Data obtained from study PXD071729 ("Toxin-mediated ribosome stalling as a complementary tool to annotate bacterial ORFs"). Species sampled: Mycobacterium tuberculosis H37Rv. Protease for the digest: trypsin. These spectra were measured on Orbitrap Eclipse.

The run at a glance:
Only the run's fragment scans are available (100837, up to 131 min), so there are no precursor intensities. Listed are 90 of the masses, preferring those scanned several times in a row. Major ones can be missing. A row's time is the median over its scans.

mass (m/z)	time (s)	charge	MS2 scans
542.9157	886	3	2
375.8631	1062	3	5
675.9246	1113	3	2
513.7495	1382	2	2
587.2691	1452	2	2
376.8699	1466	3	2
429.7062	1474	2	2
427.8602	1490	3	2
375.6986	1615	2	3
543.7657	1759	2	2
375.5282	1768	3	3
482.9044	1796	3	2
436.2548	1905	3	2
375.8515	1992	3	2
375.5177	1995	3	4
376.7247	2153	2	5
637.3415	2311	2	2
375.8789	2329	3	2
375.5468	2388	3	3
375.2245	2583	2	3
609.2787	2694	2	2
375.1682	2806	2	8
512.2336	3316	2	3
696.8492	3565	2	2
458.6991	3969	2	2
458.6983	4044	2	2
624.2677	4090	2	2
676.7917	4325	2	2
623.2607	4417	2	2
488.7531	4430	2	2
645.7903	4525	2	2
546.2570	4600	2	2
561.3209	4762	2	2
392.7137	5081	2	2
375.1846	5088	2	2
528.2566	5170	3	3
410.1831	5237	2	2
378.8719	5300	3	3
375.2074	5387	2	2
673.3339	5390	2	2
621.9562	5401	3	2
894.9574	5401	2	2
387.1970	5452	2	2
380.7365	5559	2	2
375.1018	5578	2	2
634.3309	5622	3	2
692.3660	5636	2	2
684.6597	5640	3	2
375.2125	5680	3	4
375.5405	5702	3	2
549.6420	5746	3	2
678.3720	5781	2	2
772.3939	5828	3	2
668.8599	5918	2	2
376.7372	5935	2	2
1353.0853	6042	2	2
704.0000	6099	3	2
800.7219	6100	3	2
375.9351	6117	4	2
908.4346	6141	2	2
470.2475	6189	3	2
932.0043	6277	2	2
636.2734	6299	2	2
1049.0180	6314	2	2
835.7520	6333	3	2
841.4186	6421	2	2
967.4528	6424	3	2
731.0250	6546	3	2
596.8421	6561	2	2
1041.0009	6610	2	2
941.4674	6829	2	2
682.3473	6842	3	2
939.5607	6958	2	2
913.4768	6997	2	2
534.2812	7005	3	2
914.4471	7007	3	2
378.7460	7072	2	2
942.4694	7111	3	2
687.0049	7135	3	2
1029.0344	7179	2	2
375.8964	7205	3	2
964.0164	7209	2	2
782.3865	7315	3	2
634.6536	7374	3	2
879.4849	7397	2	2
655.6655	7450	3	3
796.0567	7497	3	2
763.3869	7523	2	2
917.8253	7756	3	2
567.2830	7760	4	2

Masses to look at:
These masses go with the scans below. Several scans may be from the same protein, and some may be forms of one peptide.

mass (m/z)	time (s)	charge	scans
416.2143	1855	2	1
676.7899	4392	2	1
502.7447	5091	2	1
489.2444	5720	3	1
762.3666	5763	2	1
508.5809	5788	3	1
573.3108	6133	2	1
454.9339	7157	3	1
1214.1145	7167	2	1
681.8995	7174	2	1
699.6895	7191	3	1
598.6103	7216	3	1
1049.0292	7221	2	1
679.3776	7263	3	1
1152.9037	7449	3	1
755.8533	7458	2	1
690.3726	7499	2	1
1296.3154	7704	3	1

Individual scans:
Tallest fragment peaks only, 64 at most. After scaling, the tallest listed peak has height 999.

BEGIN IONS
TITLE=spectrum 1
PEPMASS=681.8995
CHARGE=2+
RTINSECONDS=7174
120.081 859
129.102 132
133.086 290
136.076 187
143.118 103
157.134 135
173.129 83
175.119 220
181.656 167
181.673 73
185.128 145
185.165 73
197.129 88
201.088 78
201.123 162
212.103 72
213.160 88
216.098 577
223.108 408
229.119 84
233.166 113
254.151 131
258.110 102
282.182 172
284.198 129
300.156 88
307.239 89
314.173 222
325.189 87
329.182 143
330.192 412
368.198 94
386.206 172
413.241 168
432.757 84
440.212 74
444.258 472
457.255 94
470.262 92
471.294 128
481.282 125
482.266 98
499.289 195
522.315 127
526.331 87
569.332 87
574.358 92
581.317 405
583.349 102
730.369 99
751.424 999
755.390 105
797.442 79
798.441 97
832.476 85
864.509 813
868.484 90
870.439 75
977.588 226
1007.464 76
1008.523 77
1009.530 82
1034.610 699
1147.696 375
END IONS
Fragment annotation: 157.134 internal IA-28, 175.119 y(1), 185.128 internal IA, 216.098 b(2), 284.198 internal LGL, 329.182 b(3), 368.198 b(4)-18, 386.206 b(4), 432.757 y(8)^2, 444.258 y(4), 471.294 a(5), 481.282 b(5)-18, 482.266 b(5)-17, 499.289 b(5), 574.358 y(11)^2, 581.317 y(5), 751.424 y(7), 864.509 y(8), 977.588 y(9), 1034.610 y(10), 1147.696 y(11)
Match: SQLGLIAVHPATR
Assignment confidence: near certain
Source protein: Probable redox regulatory protein Rv0495c (Rv0495c, P9WKU5)

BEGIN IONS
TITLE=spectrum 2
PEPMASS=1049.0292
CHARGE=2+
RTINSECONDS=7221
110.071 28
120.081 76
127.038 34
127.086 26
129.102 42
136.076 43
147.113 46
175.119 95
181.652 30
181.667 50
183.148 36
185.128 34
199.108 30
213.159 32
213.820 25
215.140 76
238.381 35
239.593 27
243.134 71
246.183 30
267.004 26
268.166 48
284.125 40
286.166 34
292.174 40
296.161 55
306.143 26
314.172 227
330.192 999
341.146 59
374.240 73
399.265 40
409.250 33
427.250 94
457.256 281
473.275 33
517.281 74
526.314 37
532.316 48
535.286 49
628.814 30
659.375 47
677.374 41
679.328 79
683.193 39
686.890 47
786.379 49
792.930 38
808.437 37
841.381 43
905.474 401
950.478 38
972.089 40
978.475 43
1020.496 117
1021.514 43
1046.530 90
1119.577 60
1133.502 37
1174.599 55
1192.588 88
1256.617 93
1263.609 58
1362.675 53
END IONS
Fragment annotation: 110.071 imm H, 120.081 imm F, 129.102 y(1)-18, 147.113 y(1), 215.140 a(2), 243.134 b(2), 246.183 y(2), 296.161 b(3)-18, 306.143 internal FGT, 314.172 b(3), 374.240 y(4), 409.250 b(4)-18, 427.250 b(4), 526.314 b(5), 532.316 y(6), 628.814 y(12)^2, 786.379 y(15)^2, 905.474 y(9), 978.475 b(9), 1020.496 y(10), 1119.577 y(11), 1192.588 b(11), 1256.617 y(12)
Match: ELAIVADEHVDPEFGTGAVK
Assignment confidence: near certain
Source protein: Valine--tRNA ligase (valS, P9WFS9)

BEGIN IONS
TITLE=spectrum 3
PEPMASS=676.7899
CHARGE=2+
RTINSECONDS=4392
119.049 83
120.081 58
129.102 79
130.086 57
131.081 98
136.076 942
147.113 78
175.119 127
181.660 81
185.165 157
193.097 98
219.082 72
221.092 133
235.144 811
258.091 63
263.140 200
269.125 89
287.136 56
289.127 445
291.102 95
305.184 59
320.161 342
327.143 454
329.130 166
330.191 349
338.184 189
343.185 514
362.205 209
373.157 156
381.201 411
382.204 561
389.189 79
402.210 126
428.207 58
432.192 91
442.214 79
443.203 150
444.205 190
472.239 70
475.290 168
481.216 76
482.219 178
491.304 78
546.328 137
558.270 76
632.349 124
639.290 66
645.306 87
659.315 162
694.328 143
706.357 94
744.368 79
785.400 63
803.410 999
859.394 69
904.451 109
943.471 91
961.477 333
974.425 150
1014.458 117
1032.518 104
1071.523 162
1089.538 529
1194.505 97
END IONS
Fragment annotation: 131.081 a(2), 136.076 imm Y, 175.119 y(1), 338.184 y(2), 558.270 y(4), 645.306 y(5), 744.368 y(6), 859.394 y(7), 974.425 y(8), 1194.505 y(10)
Match: SAGYDDVSYGYR
Assignment confidence: near certain
Source protein: (2Z,6E)-farnesyl diphosphate synthase (Rv1086, P9WFF5)
Probably co-isolated: VYGAGTPC(cam)ALGSAK, charge 2, m/z 676.34; its peaks: 147.113 y(1), 263.140 b(2), 305.184 y(3), 320.161 b(3), 362.205 y(4), 475.290 y(5), 546.328 y(6), 706.357 y(7), 803.410 y(8), 961.477 y(10), 1032.518 y(11), 1089.538 y(12)

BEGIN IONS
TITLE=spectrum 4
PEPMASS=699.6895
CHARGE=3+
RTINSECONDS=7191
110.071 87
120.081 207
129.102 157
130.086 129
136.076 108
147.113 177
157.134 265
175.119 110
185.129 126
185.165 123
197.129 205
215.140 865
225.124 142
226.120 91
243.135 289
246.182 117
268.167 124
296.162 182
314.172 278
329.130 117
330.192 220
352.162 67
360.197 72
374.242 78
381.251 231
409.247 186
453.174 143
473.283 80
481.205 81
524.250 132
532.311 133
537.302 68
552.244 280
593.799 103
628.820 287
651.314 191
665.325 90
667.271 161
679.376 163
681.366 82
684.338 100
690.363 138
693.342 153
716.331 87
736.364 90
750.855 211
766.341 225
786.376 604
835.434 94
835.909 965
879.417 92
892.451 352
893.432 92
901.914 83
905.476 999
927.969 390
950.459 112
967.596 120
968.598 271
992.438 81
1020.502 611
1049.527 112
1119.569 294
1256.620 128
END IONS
Same neutral mass as scan 2, in a different charge state and at about the same time. Shared peaks include that scan's y(4), y(6), y(9), y(10), y(11), y(12), y(12)^2 and y(15)^2.
Fragment annotation: 110.071 imm H, 120.081 imm F, 129.102 y(1)-18, 130.086 y(1)-17, 147.113 y(1), 157.134 internal LA-28, 185.129 internal LA, 215.140 a(2), 225.124 b(2)-18, 243.135 b(2), 246.182 y(2), 296.162 b(3)-18, 314.172 b(3), 352.162 internal HVD, 374.242 y(4), 409.247 b(4)-18, 453.174 internal ADEH, 481.205 internal DEHV, 532.311 y(6), 628.820 y(12)^2, 679.376 y(7), 684.338 y(13)-18^2, 693.342 y(13)^2, 750.855 y(14)^2, 786.376 y(15)^2, 835.909 y(16)^2, 892.451 y(17)^2, 905.476 y(9), 927.969 y(18)^2, 1020.502 y(10), 1119.569 y(11), 1256.620 y(12)
Match: ELAIVADEHVDPEFGTGAVK
Assignment confidence: near certain
Source protein: Valine--tRNA ligase (valS, P9WFS9)

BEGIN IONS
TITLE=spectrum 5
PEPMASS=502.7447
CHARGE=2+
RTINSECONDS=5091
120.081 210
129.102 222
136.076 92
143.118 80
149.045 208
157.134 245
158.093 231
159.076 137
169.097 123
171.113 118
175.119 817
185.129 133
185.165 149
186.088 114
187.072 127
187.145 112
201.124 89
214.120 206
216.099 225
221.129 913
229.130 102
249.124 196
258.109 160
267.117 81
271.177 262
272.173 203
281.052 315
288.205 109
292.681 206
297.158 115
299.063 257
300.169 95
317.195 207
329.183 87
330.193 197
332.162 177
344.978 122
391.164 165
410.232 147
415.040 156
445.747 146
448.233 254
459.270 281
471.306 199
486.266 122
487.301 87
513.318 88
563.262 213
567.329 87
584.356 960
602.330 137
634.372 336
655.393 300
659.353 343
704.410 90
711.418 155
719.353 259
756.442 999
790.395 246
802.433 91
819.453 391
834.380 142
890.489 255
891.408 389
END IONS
Fragment annotation: 143.118 a(2), 158.093 y(1)-17, 171.113 b(2), 175.119 y(1), 448.233 y(3), 563.262 y(4), 719.353 y(6), 834.380 y(7), 891.408 y(8)
Match: LGDGVDWSR
Assignment confidence: near certain
Source protein: Valine--tRNA ligase (valS, P9WFS9)
Probably co-isolated: IAGQYAKPR, charge 2, m/z 502.29; its peaks: 185.129 b(2), 272.173 y(2), 471.306 y(4), 634.372 y(5), 819.453 y(7), 890.489 y(8)

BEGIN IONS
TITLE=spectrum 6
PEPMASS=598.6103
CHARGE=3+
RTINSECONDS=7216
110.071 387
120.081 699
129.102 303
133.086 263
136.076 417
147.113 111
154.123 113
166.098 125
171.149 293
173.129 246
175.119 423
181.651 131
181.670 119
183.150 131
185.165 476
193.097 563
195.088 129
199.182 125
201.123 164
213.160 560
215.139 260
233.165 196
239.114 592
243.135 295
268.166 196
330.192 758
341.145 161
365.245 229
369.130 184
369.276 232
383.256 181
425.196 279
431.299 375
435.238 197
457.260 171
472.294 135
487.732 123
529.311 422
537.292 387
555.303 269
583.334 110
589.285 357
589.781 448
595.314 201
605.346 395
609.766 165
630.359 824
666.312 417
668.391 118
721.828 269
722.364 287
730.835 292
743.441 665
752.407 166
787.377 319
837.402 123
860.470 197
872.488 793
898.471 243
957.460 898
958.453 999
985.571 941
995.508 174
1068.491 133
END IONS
Fragment annotation: 110.071 imm H, 136.076 imm Y, 175.119 y(1), 193.097 a(2), 487.732 y(8)^2, 537.292 y(4), 609.766 y(10)^2, 666.312 y(11)^2, 721.828 y(12)-18^2, 722.364 y(6), 730.835 y(12)^2, 787.377 y(13)^2, 837.402 y(7)
Match: GYLELDEHDGQPQHR
Assignment confidence: near certain
Source protein: Probable redox regulatory protein Rv0495c (Rv0495c, P9WKU5)

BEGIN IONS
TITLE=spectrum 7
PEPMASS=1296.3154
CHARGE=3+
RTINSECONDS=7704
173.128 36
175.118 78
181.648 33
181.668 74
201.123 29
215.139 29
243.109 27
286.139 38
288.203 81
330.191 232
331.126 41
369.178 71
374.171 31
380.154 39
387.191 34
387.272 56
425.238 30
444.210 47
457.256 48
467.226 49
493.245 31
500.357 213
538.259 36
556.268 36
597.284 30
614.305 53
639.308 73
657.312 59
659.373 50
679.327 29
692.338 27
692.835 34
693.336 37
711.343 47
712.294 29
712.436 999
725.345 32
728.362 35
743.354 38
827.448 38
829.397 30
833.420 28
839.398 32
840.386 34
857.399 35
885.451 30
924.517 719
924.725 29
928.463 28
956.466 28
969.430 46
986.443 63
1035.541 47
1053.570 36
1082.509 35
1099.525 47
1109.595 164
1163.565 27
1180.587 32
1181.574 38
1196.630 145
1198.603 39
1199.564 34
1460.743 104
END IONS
Fragment annotation: 173.128 internal VT-28, 175.118 y(1), 201.123 internal VT, 215.139 a(2), 243.109 internal ANG, 286.139 internal VDA, 288.203 y(2), 331.126 internal SEN, 387.191 internal DAVT, 387.272 y(3), 425.238 internal PDLV, 444.210 internal ISEN, 467.226 b(5)-18, 500.357 y(4), 538.259 b(6)-18, 556.268 b(6), 639.308 b(7)-18, 657.312 b(7), 712.436 y(6), 728.362 b(8), 827.448 y(7), 839.398 b(9)-18, 840.386 b(9)-17, 857.399 b(9), 924.517 y(8), 969.430 b(10)-17, 986.443 b(10), 1035.541 y(9)-17, 1082.509 b(11)-17, 1099.525 b(11), 1109.595 y(10), 1180.587 b(12)-18, 1181.574 b(12)-17, 1196.630 y(11), 1198.603 b(12), 1460.743 y(13)
Match: ELANGATAEELVDAVTVEGISENLYTSGQPDPDLVIR as its M+1 isotope
Assignment confidence: very likely
Source protein: (2Z,6E)-farnesyl diphosphate synthase (Rv1086, P9WFF5)

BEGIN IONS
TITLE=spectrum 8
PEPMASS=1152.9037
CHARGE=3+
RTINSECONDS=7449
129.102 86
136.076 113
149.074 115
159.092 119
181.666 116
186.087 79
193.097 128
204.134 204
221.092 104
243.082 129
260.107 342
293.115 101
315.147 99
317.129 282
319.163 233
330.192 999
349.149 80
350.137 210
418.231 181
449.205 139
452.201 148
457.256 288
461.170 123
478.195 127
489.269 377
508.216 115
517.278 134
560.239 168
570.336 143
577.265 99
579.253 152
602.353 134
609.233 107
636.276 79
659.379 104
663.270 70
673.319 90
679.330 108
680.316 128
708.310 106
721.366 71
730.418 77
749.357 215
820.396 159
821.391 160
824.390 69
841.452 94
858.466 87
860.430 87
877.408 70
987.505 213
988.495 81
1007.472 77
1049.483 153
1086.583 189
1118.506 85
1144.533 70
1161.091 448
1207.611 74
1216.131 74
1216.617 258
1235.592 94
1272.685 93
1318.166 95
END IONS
Fragment annotation: 129.102 y(1)-18, 136.076 imm Y, 159.092 imm W, 186.087 internal QG, 193.097 internal GY-28, 204.134 y(2), 221.092 internal GY, 243.082 b(2)-17, 260.107 b(2), 293.115 internal YE, 315.147 internal WQ, 317.129 b(3), 319.163 y(3), 349.149 internal QGY, 350.137 internal GYE, 418.231 y(4), 449.205 internal GYEV, 478.195 internal QGYE, 489.269 y(5), 508.216 internal PGTDH, 579.253 internal PGTDHA, 602.353 y(6), 609.233 b(5), 708.310 b(6), 730.418 y(7), 821.391 b(7), 841.452 y(8)-17, 858.466 y(8), 987.505 y(9), 1007.472 b(8), 1086.583 y(10), 1118.506 b(9)-17, 1161.091 y(23)^2, 1216.131 y(24)-18^2, 1216.617 y(24)-17^2, 1272.685 y(12), 1318.166 y(25)^2
Match: MQGYEVLWQPGTDHAGIATQSVVEQQLAVDGK as its M+1 isotope
Assignment confidence: near certain
Source protein: Valine--tRNA ligase (valS, P9WFS9)

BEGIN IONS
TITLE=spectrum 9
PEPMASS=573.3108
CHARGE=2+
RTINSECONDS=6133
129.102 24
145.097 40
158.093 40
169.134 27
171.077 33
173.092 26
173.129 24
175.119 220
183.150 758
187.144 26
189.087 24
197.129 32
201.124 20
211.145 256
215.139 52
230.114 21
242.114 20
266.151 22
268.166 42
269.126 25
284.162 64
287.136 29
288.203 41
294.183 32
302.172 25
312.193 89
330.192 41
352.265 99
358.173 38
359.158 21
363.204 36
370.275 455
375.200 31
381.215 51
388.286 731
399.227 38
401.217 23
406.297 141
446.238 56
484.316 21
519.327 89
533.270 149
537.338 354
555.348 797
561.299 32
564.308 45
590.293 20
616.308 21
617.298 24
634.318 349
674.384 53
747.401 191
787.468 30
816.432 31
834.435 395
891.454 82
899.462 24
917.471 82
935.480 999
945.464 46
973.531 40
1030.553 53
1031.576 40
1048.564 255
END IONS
Fragment annotation: 145.097 a(2), 158.093 y(1)-17, 173.092 b(2), 175.119 y(1), 230.114 b(3), 359.158 b(4), 561.299 y(5), 564.308 precursor-18^2, 674.384 y(6), 787.468 y(7), 973.531 y(9)
Match: TAGEILSDLAR
Assignment confidence: very likely
Source protein: Putative antitoxin VapB44 (vapB44, P9WJ17)

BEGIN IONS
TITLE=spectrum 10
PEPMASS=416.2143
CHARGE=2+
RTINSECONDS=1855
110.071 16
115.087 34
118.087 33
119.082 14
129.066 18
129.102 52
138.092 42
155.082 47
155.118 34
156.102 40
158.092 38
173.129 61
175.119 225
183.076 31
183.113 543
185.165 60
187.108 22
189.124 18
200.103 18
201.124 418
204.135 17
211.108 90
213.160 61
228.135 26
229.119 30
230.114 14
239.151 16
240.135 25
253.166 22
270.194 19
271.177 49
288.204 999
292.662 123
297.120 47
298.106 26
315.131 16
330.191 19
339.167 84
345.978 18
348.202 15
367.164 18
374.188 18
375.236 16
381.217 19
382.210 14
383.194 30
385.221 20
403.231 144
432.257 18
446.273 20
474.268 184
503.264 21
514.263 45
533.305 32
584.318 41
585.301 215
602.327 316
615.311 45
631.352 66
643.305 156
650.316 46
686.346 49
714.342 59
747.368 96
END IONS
Fragment annotation: 118.087 y(1), 189.124 y(2), 253.166 b(2)-17, 270.194 b(2), 385.221 b(3), 514.263 b(4), 615.311 a(5), 643.305 b(5), 686.346 a(6), 714.342 b(6)
Match: LRDEEAV
Assignment confidence: very likely
Source protein: Putative antitoxin VapB44 (vapB44, P9WJ17)

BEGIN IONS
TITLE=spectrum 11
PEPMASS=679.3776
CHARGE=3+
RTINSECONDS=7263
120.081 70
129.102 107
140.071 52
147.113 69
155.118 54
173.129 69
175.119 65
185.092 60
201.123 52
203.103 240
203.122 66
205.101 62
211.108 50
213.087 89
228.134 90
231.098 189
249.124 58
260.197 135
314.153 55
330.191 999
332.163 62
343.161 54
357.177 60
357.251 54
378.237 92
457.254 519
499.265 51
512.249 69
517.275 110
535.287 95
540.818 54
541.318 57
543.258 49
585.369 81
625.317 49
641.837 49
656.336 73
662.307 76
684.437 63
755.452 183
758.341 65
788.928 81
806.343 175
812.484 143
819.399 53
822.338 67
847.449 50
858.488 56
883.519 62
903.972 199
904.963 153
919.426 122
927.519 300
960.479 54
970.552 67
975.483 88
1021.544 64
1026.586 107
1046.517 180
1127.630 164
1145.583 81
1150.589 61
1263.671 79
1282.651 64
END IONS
Fragment annotation: 129.102 y(1)-18, 147.113 y(1), 260.197 y(2), 378.237 y(7)^2, 656.336 b(5), 755.452 y(7), 812.484 y(8), 883.519 y(9), 903.972 y(17)-17^2, 970.552 y(10), 1263.671 y(13)-18
Match: LVWQEVPDVSAGPGEVLIK
Assignment confidence: very likely
Source protein: Probable oxidoreductase (Rv3777, P72043)
Probably co-isolated: VQDIQVAHVAGVEEVWTR, charge 3, m/z 679.35; its peaks: 175.119 y(1), 228.134 b(2), 343.161 b(3), 819.399 y(6), 975.483 y(8), 1046.517 y(9), 1145.583 y(10), 1282.651 y(11)

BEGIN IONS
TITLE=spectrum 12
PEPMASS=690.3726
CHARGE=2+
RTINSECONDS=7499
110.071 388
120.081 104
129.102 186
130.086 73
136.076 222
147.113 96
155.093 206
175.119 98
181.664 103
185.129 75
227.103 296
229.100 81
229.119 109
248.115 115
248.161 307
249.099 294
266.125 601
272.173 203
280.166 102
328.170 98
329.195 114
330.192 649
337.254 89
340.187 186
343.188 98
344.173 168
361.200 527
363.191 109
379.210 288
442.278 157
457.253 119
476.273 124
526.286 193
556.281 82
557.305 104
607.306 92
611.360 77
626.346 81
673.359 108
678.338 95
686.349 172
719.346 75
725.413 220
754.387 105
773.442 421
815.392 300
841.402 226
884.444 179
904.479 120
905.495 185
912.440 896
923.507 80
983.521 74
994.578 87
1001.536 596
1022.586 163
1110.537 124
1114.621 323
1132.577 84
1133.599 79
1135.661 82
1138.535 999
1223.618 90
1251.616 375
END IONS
Fragment annotation: 110.071 imm H, 129.102 y(1)-18, 130.086 y(1)-17, 147.113 y(1), 248.115 b(2)-18, 248.161 y(2), 249.099 b(2)-17, 266.125 b(2), 344.173 b(6)-17^2, 361.200 b(3)-18, 363.191 y(3), 379.210 b(3), 476.273 y(4), 526.286 internal PSILD, 607.306 b(5), 686.349 b(6)-18, 773.442 y(7), 904.479 b(8), 983.521 y(9)-18, 1001.536 y(9), 1114.621 y(10), 1132.577 b(10)
Match: HQLPMPSILDTK
Assignment confidence: near certain
Source protein: Valine--tRNA ligase (valS, P9WFS9)

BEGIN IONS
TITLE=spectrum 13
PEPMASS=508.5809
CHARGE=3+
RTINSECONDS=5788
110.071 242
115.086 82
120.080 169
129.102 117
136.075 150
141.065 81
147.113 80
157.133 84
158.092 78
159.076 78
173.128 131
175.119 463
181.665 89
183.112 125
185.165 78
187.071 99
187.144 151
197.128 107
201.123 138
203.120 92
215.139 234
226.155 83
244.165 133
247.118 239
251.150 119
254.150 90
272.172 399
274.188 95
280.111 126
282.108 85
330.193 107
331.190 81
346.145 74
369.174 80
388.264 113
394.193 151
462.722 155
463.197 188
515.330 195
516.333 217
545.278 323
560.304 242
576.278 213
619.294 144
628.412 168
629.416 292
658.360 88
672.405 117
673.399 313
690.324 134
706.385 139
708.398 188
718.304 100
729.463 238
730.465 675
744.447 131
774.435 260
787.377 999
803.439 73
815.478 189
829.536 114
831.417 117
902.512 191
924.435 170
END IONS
Fragment annotation: 110.071 imm H, 158.092 y(1)-17, 175.119 y(1), 272.172 y(2), 394.193 y(7)^2, 462.722 y(8)^2, 690.324 y(6), 787.377 y(7), 924.435 y(8)
Match: NGDTVIHPASMEPR
Assignment confidence: very likely
Source protein: Valine--tRNA ligase (valS, P9WFS9)

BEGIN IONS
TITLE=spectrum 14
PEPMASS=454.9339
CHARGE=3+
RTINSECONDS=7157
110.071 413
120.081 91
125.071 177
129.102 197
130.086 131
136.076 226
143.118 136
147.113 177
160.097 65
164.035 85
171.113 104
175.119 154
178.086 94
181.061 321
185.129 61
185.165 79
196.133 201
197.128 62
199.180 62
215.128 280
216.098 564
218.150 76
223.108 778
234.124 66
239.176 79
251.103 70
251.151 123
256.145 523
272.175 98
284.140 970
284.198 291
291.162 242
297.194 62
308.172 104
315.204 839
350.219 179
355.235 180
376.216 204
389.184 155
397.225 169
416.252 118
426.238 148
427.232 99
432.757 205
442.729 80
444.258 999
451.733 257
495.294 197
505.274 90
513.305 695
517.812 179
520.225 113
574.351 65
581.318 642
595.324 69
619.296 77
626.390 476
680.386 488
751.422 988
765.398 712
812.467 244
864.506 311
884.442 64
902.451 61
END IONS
The same neutral mass as scan 1, in a different charge state and at about the same time. Recurring here: that scan's b(2), y(1), y(4), y(5), y(7), y(8), y(8)^2 and y(11)^2.
Fragment annotation: 110.071 imm H, 175.119 y(1), 216.098 b(2), 284.198 internal LGL, 291.162 y(5)^2, 308.172 internal AVH, 355.235 internal GLIA, 376.216 y(7)^2, 427.232 y(4)-17, 432.757 y(8)^2, 444.258 y(4), 517.812 y(10)^2, 574.351 y(11)^2, 581.318 y(5), 680.386 y(6), 751.422 y(7), 864.506 y(8)
Match: SQLGLIAVHPATR
Assignment confidence: near certain
Source protein: Probable redox regulatory protein Rv0495c (Rv0495c, P9WKU5)

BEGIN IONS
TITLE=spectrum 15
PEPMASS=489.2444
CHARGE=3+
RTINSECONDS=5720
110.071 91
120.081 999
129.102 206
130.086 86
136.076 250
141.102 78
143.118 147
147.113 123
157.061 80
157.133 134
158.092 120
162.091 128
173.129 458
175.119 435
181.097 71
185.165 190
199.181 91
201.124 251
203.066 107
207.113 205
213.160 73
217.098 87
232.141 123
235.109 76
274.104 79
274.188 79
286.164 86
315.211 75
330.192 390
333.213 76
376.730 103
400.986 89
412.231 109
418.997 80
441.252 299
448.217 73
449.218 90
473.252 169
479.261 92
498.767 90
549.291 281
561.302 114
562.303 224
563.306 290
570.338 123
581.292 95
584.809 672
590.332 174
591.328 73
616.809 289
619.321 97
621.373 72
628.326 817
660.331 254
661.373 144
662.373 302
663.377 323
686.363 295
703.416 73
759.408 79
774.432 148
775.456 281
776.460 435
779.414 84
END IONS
Fragment annotation: nothing assigned
Match: no peptide assigned

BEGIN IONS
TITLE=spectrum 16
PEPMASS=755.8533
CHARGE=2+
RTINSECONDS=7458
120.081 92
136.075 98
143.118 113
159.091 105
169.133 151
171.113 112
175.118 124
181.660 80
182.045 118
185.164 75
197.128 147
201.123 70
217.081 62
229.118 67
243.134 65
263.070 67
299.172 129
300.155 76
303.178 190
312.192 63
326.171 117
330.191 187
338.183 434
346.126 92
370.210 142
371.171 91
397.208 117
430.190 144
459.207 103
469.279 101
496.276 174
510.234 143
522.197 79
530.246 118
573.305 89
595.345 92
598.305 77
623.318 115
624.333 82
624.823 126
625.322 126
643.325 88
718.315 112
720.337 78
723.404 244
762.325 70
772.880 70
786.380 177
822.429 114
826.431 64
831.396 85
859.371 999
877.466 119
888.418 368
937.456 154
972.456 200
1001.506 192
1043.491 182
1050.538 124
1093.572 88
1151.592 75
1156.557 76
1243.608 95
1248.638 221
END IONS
Fragment annotation: 120.081 imm F, 136.075 imm Y, 175.118 y(1), 263.070 b(2), 338.183 y(2), 624.823 y(10)^2, 625.322 y(10)^2 isotope, 822.429 y(6), 937.456 y(7), 1050.538 y(8), 1151.592 y(9), 1248.638 y(10)
Match: DM(ox)PTLDSFLHYR
Assignment confidence: near certain
Source protein: Oligoribonuclease (orn, P9WIU1)
Probably co-isolated: VPVEAVQPGFSLAIPHDGDYR, charge 3, m/z 756.39; its peaks: 197.128 b(2), 496.276 b(5), 510.234 y(4), 595.345 b(6), 723.404 b(7), 859.371 y(7), 972.456 y(8), 1043.491 y(9), 1243.608 y(11)

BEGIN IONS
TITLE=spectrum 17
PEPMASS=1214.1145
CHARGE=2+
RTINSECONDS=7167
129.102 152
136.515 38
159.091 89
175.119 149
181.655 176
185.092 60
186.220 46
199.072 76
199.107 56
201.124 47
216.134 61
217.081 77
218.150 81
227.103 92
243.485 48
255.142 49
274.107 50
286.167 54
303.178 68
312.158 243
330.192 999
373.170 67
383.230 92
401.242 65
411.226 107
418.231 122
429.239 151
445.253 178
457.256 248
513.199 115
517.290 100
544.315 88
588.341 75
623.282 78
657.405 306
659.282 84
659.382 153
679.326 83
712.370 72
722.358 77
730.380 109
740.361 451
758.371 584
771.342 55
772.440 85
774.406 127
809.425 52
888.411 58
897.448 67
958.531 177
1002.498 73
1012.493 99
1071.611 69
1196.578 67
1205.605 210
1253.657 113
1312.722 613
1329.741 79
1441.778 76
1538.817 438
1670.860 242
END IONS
Fragment annotation: 159.091 imm W, 175.119 y(1), 199.072 b(2)-18, 217.081 b(2), 303.178 y(2), 312.158 b(3)-18, 373.170 internal VSAD, 401.242 a(4), 411.226 b(4)-18, 429.239 b(4), 445.253 y(4), 544.315 y(5), 657.405 y(6), 772.440 y(7), 888.411 b(8), 958.531 y(9), 1071.611 y(10), 1312.722 y(13), 1441.778 y(14), 1538.817 y(15)
Match: ESLVSADWPEPSGISVDLVAAQR as its M+1 isotope
Assignment confidence: near certain
Source protein: Valine--tRNA ligase (valS, P9WFS9)

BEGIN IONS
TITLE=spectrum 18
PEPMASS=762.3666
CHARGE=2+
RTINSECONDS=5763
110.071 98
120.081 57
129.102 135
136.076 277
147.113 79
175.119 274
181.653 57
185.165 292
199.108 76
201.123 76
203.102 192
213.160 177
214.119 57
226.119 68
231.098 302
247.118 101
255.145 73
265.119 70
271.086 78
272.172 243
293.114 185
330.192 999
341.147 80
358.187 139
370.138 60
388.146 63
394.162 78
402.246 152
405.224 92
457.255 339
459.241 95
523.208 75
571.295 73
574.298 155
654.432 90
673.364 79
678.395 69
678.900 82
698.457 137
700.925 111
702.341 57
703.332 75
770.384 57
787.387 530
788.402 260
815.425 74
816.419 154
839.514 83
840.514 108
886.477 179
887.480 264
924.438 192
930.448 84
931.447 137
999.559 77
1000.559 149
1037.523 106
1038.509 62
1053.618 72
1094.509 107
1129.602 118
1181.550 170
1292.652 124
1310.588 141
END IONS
The same neutral mass as scan 13, in a different charge state and at about the same time. Recurring here: that scan's y(1), y(2) and y(8).
Fragment annotation: 110.071 imm H, 175.119 y(1), 255.145 y(2)-17, 272.172 y(2), 370.138 b(4)-18, 388.146 b(4), 924.438 y(8), 1037.523 y(9)
Match: NGDTVIHPASMEPR
Assignment confidence: very likely
Source protein: Valine--tRNA ligase (valS, P9WFS9)

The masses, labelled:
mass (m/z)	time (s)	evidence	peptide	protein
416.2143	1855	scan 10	LRDEEAV	vapB44
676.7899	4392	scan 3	SAGYDDVSYGYR	Rv1086
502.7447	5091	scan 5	LGDGVDWSR	valS
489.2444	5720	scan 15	no label	-
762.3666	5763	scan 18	NGDTVIHPASMEPR	valS
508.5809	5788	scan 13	NGDTVIHPASMEPR	valS
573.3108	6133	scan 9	TAGEILSDLAR	vapB44
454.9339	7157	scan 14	SQLGLIAVHPATR	Rv0495c
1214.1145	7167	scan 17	ESLVSADWPEPSGISVDLVAAQR as its M+1 isotope	valS
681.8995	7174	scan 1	SQLGLIAVHPATR	Rv0495c
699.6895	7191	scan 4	ELAIVADEHVDPEFGTGAVK	valS
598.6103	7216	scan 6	GYLELDEHDGQPQHR	Rv0495c
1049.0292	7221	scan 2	ELAIVADEHVDPEFGTGAVK	valS
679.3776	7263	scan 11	LVWQEVPDVSAGPGEVLIK	Probable oxidoreductase (P72043)
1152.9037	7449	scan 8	MQGYEVLWQPGTDHAGIATQSVVEQQLAVDGK as its M+1 isotope	valS
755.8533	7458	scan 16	DM(ox)PTLDSFLHYR	orn
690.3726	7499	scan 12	HQLPMPSILDTK	valS
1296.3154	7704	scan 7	ELANGATAEELVDAVTVEGISENLYTSGQPDPDLVIR as its M+1 isotope	Rv1086

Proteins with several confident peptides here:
- Scans 1, 6 and 14: 2 peptides of Probable redox regulatory protein Rv0495c (Rv0495c, P9WKU5). These scans cover residues 139-153 and 281-293 of its 296 residues.
- Scans 2, 4, 5, 8, 12, 13, 17 and 18: 6 peptides of Valine--tRNA ligase (valS, P9WFS9). These scans cover residues 79-110, 142-150, 263-282, 298-309, 387-400 and 712-734 of its 886 residues.
- Scans 3 and 7: 2 peptides of (2Z,6E)-farnesyl diphosphate synthase (Rv1086, P9WFF5). These scans cover residues 48-59 and 175-211 of its 262 residues.
- Scans 9 and 10: 2 peptides of Putative antitoxin VapB44 (vapB44, P9WJ17). These scans cover residues 25-35 and 74-80 of its 80 residues.